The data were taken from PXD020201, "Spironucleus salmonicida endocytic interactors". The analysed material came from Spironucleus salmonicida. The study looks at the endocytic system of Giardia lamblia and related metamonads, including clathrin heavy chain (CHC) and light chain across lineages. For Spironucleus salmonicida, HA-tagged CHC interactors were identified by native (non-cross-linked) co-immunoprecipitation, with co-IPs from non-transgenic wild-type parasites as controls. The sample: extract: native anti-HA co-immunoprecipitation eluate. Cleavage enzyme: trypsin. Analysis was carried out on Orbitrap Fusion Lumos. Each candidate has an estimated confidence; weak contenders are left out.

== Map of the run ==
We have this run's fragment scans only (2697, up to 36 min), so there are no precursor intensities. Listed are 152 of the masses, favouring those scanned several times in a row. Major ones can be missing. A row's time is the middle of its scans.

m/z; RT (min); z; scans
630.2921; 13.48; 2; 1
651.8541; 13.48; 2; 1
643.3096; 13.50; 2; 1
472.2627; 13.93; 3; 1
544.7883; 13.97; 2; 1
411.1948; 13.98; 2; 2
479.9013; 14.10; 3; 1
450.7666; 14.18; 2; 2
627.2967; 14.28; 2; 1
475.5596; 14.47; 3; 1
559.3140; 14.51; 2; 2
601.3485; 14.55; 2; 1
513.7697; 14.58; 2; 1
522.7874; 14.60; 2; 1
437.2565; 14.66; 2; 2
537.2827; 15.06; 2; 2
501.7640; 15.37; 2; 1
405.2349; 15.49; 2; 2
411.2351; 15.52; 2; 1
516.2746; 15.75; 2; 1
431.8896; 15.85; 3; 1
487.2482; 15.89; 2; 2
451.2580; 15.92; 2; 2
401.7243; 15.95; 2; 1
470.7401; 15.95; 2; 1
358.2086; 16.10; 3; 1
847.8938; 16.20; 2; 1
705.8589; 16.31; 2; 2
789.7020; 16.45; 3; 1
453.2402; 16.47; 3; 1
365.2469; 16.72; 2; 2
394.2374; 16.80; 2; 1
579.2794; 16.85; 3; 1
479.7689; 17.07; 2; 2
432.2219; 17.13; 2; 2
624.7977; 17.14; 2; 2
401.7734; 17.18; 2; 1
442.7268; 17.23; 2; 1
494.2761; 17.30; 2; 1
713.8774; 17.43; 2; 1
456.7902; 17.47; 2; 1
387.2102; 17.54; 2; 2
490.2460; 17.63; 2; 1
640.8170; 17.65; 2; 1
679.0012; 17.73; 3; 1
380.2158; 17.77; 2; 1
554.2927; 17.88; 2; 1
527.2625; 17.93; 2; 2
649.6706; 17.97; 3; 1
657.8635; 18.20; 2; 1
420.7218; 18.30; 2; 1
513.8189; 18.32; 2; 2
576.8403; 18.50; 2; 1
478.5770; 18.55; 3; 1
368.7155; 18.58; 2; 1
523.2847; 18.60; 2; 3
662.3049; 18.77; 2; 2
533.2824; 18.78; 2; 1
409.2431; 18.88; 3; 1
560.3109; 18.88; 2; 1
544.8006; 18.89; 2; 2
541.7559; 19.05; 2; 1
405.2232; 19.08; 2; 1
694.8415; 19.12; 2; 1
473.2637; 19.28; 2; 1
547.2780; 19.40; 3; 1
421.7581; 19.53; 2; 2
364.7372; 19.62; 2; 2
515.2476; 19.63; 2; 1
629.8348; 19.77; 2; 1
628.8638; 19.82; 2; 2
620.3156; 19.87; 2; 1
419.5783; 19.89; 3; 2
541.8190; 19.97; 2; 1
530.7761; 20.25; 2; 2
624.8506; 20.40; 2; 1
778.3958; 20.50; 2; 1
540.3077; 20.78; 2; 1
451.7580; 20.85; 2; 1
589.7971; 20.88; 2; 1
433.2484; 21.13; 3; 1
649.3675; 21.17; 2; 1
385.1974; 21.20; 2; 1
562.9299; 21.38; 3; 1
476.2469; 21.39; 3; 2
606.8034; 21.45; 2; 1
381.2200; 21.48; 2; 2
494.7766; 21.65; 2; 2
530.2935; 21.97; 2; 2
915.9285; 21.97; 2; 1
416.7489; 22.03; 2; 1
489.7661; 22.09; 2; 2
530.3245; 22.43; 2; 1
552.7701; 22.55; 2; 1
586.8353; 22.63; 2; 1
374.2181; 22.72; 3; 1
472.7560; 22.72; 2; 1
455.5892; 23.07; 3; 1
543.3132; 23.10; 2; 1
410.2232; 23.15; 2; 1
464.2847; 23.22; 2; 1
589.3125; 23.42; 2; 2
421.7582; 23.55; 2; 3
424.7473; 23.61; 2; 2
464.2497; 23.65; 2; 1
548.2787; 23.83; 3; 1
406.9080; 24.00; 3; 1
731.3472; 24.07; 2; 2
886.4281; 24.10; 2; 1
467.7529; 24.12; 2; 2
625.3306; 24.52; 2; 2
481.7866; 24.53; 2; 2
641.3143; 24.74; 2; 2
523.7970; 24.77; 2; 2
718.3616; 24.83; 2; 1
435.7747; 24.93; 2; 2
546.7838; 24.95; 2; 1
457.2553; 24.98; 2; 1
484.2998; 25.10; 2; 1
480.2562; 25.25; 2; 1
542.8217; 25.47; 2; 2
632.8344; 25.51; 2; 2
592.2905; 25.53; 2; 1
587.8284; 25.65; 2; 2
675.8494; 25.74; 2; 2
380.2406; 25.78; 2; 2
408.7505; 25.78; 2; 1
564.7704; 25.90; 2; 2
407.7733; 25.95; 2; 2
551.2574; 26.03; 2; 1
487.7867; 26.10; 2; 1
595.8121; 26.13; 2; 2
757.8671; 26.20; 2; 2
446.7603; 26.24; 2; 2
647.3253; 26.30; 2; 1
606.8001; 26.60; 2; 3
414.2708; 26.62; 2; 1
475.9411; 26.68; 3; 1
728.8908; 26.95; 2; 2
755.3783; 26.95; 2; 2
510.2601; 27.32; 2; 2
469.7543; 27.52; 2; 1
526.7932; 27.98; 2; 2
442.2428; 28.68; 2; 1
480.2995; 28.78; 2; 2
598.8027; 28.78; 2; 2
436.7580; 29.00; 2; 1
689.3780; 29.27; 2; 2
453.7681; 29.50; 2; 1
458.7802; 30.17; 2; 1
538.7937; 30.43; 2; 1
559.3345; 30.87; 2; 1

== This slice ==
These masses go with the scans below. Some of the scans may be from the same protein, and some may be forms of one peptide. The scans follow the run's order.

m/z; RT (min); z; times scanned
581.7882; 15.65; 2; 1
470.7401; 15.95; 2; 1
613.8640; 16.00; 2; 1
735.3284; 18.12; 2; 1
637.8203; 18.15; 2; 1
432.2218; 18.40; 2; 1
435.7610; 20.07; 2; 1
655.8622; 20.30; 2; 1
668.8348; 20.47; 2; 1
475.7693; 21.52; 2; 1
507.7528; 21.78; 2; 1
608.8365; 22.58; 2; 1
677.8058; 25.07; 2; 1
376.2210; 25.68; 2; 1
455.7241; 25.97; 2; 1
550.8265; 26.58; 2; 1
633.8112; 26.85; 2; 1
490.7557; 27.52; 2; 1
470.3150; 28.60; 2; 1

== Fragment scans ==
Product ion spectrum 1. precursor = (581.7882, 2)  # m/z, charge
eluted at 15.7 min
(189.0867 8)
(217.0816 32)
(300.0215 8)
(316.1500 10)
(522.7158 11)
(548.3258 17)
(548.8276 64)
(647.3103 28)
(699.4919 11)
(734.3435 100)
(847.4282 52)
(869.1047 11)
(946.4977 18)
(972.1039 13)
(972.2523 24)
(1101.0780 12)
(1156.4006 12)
Shortlist:
- SEVLSTENQR | 90%
From: Uncharacterized protein (SS50377_20468, A0A9P8LZE0)
Fragment matches: 734.3435 y6, 847.4282 y7, 217.0816 b2, 647.3103 y5, 946.4977 y8, 316.1500 b3, 189.0867 a2

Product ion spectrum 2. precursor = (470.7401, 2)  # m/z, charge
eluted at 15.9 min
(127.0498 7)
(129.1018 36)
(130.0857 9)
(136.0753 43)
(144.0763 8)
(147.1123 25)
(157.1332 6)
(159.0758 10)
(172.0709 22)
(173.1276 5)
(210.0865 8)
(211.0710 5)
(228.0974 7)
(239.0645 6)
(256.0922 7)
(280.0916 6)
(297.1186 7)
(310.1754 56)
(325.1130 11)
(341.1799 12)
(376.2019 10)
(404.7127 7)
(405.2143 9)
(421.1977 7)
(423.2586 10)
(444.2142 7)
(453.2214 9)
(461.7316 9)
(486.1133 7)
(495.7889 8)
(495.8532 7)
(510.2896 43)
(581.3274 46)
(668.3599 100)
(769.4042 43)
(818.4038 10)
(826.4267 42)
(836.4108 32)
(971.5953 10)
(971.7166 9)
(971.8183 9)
Shortlist:
- NGTSASLYK | 99%
From: Importin beta-3 subunit (SS50377_10111, V6LY58)
Fragment matches: 668.3599 y6, 310.1754 y2, 581.3274 y5, 510.2896 y4, 769.4042 y7, 136.0753 immonium Y, 826.4267 y8, 129.1018 y1-H2O, 147.1123 y1, 172.0709 b2, 159.0758 int GT, 423.2586 y3, 376.2019 y7-H2O^2, 130.0857 y1-NH3, 461.7316 prec-H2O^2, 144.0763 a2, 404.7127 y8-H2O^2, 256.0922 b3-NH3

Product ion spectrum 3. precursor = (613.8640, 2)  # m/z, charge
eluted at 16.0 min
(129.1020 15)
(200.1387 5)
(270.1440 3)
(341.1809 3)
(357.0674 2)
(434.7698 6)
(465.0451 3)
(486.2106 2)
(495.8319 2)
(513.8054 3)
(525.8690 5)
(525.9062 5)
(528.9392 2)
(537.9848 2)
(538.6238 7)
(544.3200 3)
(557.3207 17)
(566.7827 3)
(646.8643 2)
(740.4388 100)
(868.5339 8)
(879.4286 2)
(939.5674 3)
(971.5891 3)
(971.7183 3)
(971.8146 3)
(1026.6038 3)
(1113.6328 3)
Shortlist:
- ISSAKPVLQQR | 99%
From: Leucine-rich repeat protein (SS50377_25702, A0A9P8LP04)
Fragment matches: 740.4388 y6, 557.3207 y10^2, 868.5339 y7, 434.7698 y7^2, 200.1387 int AK, 544.3200 y4, 341.1809 b4-H2O, 270.1440 b3-H2O, 1026.6038 y9, 939.5674 y8, 513.8054 y9^2, 1113.6328 y10

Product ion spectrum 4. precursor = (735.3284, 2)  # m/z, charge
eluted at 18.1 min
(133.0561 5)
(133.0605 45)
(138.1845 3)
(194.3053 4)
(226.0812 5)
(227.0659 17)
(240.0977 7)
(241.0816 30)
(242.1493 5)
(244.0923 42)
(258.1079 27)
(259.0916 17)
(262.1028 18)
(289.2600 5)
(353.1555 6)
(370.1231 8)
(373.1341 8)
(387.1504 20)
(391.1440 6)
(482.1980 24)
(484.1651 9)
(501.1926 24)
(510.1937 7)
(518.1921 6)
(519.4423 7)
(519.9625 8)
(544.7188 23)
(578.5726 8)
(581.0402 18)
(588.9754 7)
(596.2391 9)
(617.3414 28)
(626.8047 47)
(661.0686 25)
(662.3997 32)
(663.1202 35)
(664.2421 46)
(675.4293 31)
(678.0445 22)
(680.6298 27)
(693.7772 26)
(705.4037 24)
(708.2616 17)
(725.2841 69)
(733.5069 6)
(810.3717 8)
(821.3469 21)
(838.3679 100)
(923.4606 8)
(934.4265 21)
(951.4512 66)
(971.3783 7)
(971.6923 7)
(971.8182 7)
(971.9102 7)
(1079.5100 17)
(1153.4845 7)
Shortlist:
- NTHENELIQEEN | 99%
From: Uncharacterized protein (SS50377_13922, V6LNX3)
Fragment matches: 838.3679 b7, 725.2841 b6, 951.4512 b8, 133.0605 y1, 244.0923 y2-H2O, 241.0816 int EE-H2O, 258.1079 int QE, 501.1926 y4-H2O, 482.1980 b4, 821.3469 b7-NH3, 934.4265 b8-NH3, 387.1504 int QEE, 262.1028 y2, 1079.5100 b9, 259.0916 int EE, 708.2616 b6-NH3, 596.2391 b5, 923.4606 a8, 373.1341 y3-H2O, 810.3717 a7, 510.1937 int HENE, 240.0977 int QE-H2O, 353.1555 b3, 391.1440 y3, 242.1493 int IQ

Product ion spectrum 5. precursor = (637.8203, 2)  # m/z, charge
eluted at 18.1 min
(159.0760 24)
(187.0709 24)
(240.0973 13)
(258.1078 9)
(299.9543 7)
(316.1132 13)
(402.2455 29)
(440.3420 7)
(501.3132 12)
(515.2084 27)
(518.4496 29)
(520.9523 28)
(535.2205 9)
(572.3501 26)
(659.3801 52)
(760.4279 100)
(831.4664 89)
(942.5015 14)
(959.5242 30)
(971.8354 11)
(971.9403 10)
Shortlist:
- DAEQATSAVGAVR | 99%
From: Uncharacterized protein (SS50377_20468, A0A9P8LZE0)
Fragment matches: 760.4279 y8, 831.4664 y9, 659.3801 y7, 959.5242 y10, 402.2455 y4, 515.2084 b5, 572.3501 y6, 159.0760 a2, 187.0709 b2, 942.5015 y10-NH3, 240.0973 int EQ-H2O, 316.1132 b3, 501.3132 y5, 258.1078 int EQ

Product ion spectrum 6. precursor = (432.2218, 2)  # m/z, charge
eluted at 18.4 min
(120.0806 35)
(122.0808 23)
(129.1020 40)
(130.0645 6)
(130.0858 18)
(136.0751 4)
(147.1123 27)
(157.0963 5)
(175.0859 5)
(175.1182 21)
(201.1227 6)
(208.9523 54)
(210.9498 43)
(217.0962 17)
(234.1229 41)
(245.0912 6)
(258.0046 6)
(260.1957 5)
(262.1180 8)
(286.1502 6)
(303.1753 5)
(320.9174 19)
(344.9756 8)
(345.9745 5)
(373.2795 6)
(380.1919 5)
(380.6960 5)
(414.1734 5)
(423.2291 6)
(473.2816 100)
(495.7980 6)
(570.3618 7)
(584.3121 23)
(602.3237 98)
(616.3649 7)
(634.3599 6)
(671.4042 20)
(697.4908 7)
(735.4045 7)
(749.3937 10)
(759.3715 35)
Shortlist:
- NFEGIQR | 85%
From: Uncharacterized protein (SS50377_20468, A0A9P8LZE0)
Fragment matches: 473.2816 y4, 602.3237 y5, 234.1229 a2, 120.0806 immonium F, 584.3121 y5-H2O, 175.1182 y1, 749.3937 y6, 262.1180 b2, 286.1502 y2-NH3, 245.0912 b2-NH3, 303.1753 y2

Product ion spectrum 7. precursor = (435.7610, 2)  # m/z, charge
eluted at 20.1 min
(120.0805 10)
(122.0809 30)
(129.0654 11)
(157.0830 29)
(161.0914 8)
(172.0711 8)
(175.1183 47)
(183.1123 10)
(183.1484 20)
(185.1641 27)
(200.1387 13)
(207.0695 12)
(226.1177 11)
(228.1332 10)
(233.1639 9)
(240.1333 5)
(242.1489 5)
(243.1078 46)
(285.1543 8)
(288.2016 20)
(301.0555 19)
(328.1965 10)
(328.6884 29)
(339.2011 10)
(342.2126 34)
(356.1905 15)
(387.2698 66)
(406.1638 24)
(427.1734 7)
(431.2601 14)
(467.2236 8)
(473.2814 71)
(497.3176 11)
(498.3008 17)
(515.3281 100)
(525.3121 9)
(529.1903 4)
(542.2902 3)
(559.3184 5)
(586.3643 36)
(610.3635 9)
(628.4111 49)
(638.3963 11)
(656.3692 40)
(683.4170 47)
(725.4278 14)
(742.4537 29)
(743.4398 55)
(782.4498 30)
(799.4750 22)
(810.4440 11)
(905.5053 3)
Shortlist:
- AGNLQVIR | 99%
From: Leucine-rich repeat protein (SS50377_25702, A0A9P8LP04)
Fragment matches: 515.3281 y4, 387.2698 y3, 628.4111 y5, 175.1183 y1, 243.1078 b3, 782.4498 y7-NH3, 742.4537 y6, 799.4750 y7, 288.2016 y2, 498.3008 y4-NH3, 356.1905 b4, 725.4278 y6-NH3, 200.1387 int NL-CO, 129.0654 b2, 497.3176 y4-H2O, 328.1965 a4, 228.1332 int NL, 285.1543 int GNL, 172.0711 int GN, 467.2236 b5-NH3, 242.1489 int LQ

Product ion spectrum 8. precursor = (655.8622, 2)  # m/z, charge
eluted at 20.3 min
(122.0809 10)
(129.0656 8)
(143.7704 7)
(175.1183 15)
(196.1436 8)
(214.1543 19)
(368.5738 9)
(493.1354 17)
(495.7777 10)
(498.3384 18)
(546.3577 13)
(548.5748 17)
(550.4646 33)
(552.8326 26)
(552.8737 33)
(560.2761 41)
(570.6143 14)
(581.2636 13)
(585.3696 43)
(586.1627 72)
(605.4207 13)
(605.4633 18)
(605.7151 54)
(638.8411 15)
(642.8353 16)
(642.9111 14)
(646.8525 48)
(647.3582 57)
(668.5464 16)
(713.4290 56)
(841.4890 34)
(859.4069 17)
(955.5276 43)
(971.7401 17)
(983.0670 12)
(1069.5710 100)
Shortlist:
- QINNQQSPILR | 99%
From: Uncharacterized protein (SS50377_20468, A0A9P8LZE0)
Fragment matches: 1069.5710 y9, 647.3582 prec-H2O^2 isotope, 713.4290 y6, 646.8525 prec-H2O^2, 585.3696 y5, 955.5276 y8, 841.4890 y7, 214.1543 a2, 498.3384 y4, 175.1183 y1, 581.2636 b5-NH3

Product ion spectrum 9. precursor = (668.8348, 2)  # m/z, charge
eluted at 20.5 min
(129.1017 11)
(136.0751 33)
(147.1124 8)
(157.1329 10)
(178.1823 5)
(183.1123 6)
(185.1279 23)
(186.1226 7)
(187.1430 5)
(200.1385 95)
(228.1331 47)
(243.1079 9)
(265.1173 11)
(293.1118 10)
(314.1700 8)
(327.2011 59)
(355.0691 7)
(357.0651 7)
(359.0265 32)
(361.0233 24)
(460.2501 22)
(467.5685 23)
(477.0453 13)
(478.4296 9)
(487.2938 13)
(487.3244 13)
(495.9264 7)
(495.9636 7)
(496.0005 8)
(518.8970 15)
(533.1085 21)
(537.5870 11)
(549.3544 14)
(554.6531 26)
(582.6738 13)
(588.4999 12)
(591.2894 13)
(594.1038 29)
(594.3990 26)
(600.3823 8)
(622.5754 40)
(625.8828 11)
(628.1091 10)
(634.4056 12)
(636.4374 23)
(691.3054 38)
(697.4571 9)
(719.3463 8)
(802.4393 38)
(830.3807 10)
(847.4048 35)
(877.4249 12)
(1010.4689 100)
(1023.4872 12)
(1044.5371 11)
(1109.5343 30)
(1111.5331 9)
Shortlist:
- NLVYQQMNQAK | 99%
From: Dynein heavy chain (SS50377_15593, V6LJN2)
Fragment matches: 1010.4689 y8, 200.1385 a2, 327.2011 b3, 228.1331 b2, 847.4048 y7, 136.0751 immonium Y, 1109.5343 y9, 460.2501 y4, 591.2894 y5, 877.4249 b7, 129.1017 y1-H2O, 830.3807 y7-NH3, 243.1079 int NQ, 719.3463 y6, 147.1124 y1

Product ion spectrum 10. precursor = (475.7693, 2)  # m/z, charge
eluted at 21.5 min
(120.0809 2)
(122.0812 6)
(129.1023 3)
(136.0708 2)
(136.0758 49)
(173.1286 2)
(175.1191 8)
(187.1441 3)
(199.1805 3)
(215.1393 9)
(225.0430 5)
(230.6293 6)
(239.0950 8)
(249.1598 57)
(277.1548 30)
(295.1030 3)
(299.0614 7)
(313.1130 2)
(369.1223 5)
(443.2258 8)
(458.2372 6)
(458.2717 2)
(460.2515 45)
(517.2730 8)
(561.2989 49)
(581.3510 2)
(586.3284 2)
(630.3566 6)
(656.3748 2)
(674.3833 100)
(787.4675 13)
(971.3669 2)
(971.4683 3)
Shortlist:
- YLITPSTR | 99%
From: Dynein heavy chain (SS50377_15593, V6LJN2)
Fragment matches: 674.3833 y6, 249.1598 a2, 136.0758 immonium Y, 561.2989 y5, 460.2515 y4, 277.1548 b2, 787.4675 y7, 215.1393 int IT, 443.2258 y4-NH3, 175.1191 y1, 230.6293 y4^2, 187.1441 int IT-CO, 656.3748 y6-H2O

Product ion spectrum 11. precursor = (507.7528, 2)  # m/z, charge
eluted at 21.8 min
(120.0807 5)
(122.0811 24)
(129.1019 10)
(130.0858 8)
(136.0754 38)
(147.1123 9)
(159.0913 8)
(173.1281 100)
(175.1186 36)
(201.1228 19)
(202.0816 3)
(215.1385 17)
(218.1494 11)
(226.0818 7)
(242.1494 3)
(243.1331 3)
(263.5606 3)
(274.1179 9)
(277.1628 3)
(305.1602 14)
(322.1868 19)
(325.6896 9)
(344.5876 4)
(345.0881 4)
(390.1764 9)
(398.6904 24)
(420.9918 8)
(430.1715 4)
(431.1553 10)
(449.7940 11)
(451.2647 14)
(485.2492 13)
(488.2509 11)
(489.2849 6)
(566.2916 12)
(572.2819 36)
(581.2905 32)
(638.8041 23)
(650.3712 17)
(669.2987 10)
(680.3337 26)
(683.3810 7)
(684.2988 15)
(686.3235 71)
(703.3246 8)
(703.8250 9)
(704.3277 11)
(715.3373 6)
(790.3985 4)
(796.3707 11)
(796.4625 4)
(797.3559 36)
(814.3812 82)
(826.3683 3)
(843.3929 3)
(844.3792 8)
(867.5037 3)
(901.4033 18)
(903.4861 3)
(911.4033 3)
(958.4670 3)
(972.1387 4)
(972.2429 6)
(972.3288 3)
Shortlist:
- SLQNSYFR | 99%
From: Importin beta-3 subunit (SS50377_10111, V6LY58)
Fragment matches: 173.1281 a2, 814.3812 y6, 686.3235 y5, 136.0754 immonium Y, 797.3559 y6-NH3, 572.2819 y4, 175.1186 y1, 398.6904 y6-H2O^2, 201.1228 b2, 322.1868 y2, 305.1602 y2-NH3, 485.2492 y3, 796.3707 y6-H2O, 669.2987 y5-NH3, 120.0807 immonium F, 202.0816 int NS, 242.1494 int LQ

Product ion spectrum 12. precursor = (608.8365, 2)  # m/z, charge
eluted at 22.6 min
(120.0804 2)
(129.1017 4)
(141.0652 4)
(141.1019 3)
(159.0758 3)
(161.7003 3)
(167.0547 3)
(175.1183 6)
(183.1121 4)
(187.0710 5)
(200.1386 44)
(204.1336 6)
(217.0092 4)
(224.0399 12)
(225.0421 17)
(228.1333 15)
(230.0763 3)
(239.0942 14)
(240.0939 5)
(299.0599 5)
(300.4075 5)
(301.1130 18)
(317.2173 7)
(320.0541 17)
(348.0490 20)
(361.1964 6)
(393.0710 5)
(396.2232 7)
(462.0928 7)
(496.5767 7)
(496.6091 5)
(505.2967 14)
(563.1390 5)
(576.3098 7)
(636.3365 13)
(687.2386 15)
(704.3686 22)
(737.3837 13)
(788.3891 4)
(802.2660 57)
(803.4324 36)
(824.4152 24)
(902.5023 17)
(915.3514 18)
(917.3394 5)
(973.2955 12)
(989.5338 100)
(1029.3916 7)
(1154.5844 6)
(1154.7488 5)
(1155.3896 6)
Shortlist:
- NISVVQNISSR | 99%
From: Uncharacterized protein (SS50377_13922, V6LNX3)
Fragment matches: 989.5338 y9, 200.1386 a2, 803.4324 y7, 704.3686 y6, 902.5023 y8, 228.1333 b2, 396.2232 b4-H2O, 576.3098 y5, 175.1183 y1

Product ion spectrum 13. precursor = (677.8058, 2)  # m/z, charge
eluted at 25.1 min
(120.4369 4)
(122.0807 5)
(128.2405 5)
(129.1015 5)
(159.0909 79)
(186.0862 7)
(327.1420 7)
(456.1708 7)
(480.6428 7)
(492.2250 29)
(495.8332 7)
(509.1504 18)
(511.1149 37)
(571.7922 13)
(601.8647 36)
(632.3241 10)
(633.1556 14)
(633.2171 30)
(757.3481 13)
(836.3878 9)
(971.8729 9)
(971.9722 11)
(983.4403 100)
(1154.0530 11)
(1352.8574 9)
Shortlist:
- ANWPENDFYAK | 90%
From: Importin beta-3 subunit (SS50377_10111, V6LY58)
Fragment matches: 983.4403 y8, 159.0909 immonium W, 492.2250 y8^2, 757.3481 y6, 186.0862 b2, 456.1708 int PEND, 129.1015 y1-H2O

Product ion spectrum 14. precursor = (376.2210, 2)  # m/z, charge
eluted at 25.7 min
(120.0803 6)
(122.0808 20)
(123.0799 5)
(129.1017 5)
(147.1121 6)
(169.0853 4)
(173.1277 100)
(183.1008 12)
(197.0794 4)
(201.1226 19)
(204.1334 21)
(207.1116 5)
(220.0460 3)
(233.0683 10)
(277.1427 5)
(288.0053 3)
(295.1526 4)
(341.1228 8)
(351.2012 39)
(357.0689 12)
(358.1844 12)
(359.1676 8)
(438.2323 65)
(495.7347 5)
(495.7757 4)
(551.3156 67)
Shortlist:
- SLISFGK | 99%
From: Dynein heavy chain (SS50377_15593, V6LJN2)
Fragment matches: 173.1277 a2, 551.3156 y5, 438.2323 y4, 351.2012 y3, 204.1334 y2, 201.1226 b2, 120.0803 immonium F, 147.1121 y1, 129.1017 y1-H2O

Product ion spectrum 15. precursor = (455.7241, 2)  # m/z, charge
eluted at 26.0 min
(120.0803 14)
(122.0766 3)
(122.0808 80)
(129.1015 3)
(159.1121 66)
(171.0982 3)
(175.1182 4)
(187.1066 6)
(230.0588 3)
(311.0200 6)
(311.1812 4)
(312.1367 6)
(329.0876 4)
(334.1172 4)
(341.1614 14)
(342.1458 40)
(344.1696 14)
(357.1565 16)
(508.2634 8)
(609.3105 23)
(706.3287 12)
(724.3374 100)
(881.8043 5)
Shortlist:
- SVDTFWR | 99%
From: Dynein heavy chain (SS50377_15593, V6LJN2)
Fragment matches: 724.3374 y5, 159.1121 a2, 609.3105 y4, 120.0803 immonium F, 344.1696 y2-NH3, 706.3287 y5-H2O, 508.2634 y3, 187.1066 b2, 175.1182 y1

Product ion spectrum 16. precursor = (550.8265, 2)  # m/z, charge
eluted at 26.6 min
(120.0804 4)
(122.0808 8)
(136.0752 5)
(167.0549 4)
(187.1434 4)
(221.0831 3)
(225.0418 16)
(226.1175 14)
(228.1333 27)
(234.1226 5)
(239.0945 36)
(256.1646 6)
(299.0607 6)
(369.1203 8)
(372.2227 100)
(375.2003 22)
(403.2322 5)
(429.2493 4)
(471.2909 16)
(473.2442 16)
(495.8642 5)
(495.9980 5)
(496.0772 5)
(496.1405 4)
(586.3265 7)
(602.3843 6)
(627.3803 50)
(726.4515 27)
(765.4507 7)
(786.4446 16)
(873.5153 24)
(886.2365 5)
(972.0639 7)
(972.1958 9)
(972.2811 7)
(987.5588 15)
Shortlist:
- INFVGVVPQK | 99%
From: Uncharacterized protein (SS50377_13922, V6LNX3)
Fragment matches: 372.2227 y3, 627.3803 y6, 228.1333 b2, 726.4515 y7, 873.5153 y8, 375.2003 b3, 471.2909 y4, 987.5588 y9, 226.1175 int PQ, 256.1646 int VGV, 403.2322 int FVGV, 120.0804 immonium F

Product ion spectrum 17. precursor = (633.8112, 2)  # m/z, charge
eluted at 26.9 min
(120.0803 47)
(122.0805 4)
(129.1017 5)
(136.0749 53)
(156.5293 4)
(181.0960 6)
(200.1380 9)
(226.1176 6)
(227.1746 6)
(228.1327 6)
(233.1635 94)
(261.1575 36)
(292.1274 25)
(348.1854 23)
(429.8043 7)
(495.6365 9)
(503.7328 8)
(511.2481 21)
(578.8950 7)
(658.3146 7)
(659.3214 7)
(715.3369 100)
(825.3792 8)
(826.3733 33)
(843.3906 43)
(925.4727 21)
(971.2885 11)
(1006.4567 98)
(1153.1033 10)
Shortlist:
- FLYQGFYSNK | 99%
From: Uncharacterized protein (SS50377_13922, V6LNX3)
Fragment matches: 715.3369 y6, 1006.4567 b8, 233.1635 a2, 136.0749 immonium Y, 120.0803 immonium F, 843.3906 y7, 261.1575 b2, 826.3733 y7-NH3, 292.1274 int YQ, 348.1854 y3, 511.2481 y4, 503.7328 y8^2, 825.3792 y7-H2O, 658.3146 y5, 129.1017 y1-H2O

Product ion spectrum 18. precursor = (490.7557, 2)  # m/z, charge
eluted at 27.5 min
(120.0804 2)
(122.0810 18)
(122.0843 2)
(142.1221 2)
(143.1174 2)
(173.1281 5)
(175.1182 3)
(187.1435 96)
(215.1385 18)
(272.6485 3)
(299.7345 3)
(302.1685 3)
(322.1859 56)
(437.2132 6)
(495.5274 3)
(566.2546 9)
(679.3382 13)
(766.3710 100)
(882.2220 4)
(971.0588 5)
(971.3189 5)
Shortlist:
- TLSLEDFR | 99%
From: Dynein heavy chain (SS50377_15593, V6LJN2)
Fragment matches: 766.3710 y6, 187.1435 a2, 322.1859 y2, 215.1385 b2, 679.3382 y5, 566.2546 y4, 437.2132 y3, 302.1685 b3, 175.1182 y1, 120.0804 immonium F

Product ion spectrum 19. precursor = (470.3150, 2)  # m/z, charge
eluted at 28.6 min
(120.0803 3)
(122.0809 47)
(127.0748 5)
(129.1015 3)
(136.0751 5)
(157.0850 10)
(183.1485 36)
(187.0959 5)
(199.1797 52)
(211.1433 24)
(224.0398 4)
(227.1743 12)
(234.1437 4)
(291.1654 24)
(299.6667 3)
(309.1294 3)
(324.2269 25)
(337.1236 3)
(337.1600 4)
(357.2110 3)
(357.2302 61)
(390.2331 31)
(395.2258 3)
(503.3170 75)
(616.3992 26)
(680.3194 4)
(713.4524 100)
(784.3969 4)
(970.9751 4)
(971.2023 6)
Shortlist:
- LIPIIVGSK | 99%
From: Dynein heavy chain (SS50377_15593, V6LJN2)
Fragment matches: 713.4524 y7, 503.3170 y5, 357.2302 y7^2, 199.1797 a2, 183.1485 int IP-CO, 390.2331 y4, 616.3992 y6, 324.2269 b3, 211.1433 int IP, 291.1654 y3, 227.1743 b2, 234.1437 y2, 357.2110 int IVGS, 129.1015 y1-H2O

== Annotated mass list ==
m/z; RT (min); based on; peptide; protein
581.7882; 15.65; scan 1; SEVLSTENQR; Uncharacterized protein (A0A9P8LZE0)
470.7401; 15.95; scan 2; NGTSASLYK; Importin beta-3 subunit (V6LY58)
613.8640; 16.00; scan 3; ISSAKPVLQQR; Leucine-rich repeat protein (A0A9P8LP04)
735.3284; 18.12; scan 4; NTHENELIQEEN; Uncharacterized protein (V6LNX3)
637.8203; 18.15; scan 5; DAEQATSAVGAVR; Uncharacterized protein (A0A9P8LZE0)
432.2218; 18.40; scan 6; NFEGIQR; Uncharacterized protein (A0A9P8LZE0)
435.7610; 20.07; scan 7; AGNLQVIR; Leucine-rich repeat protein (A0A9P8LP04)
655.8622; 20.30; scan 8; QINNQQSPILR; Uncharacterized protein (A0A9P8LZE0)
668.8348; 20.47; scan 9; NLVYQQMNQAK; Dynein heavy chain (V6LJN2)
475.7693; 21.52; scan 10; YLITPSTR; Dynein heavy chain (V6LJN2)
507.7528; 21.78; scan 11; SLQNSYFR; Importin beta-3 subunit (V6LY58)
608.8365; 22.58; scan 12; NISVVQNISSR; Uncharacterized protein (V6LNX3)
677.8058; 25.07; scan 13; ANWPENDFYAK; Importin beta-3 subunit (V6LY58)
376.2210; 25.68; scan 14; SLISFGK; Dynein heavy chain (V6LJN2)
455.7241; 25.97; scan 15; SVDTFWR; Dynein heavy chain (V6LJN2)
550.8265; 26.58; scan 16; INFVGVVPQK; Uncharacterized protein (V6LNX3)
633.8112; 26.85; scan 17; FLYQGFYSNK; Uncharacterized protein (V6LNX3)
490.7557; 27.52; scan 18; TLSLEDFR; Dynein heavy chain (V6LJN2)
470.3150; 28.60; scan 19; LIPIIVGSK; Dynein heavy chain (V6LJN2)

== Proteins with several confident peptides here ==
- Scans 1, 5, 6 and 8: 4 peptides of Uncharacterized protein (SS50377_20468, A0A9P8LZE0). These scans cover residues 163-172, 413-423, 705-711 and 905-917 of its 962 residues.
- Scans 2, 11 and 13: 3 peptides of Importin beta-3 subunit (SS50377_10111, V6LY58). These scans cover residues 65-73, 464-474 and 806-813 of its 937 residues.
- Scans 3 and 7: 2 peptides of Leucine-rich repeat protein (SS50377_25702, A0A9P8LP04). These scans cover residues 565-572 and 644-654 of its 677 residues.
- Scans 4, 12, 16 and 17: 4 peptides of Uncharacterized protein (SS50377_13922, V6LNX3). These scans cover residues 139-148, 354-363, 546-556 and 721-732 of its 732 residues.
- Scans 9, 10, 14, 15, 18 and 19: 6 peptides of Dynein heavy chain (SS50377_15593, V6LJN2). These scans cover residues 298-305, 417-424, 491-497, 806-816, 1336-1342 and 4605-4613 of its 4677 residues.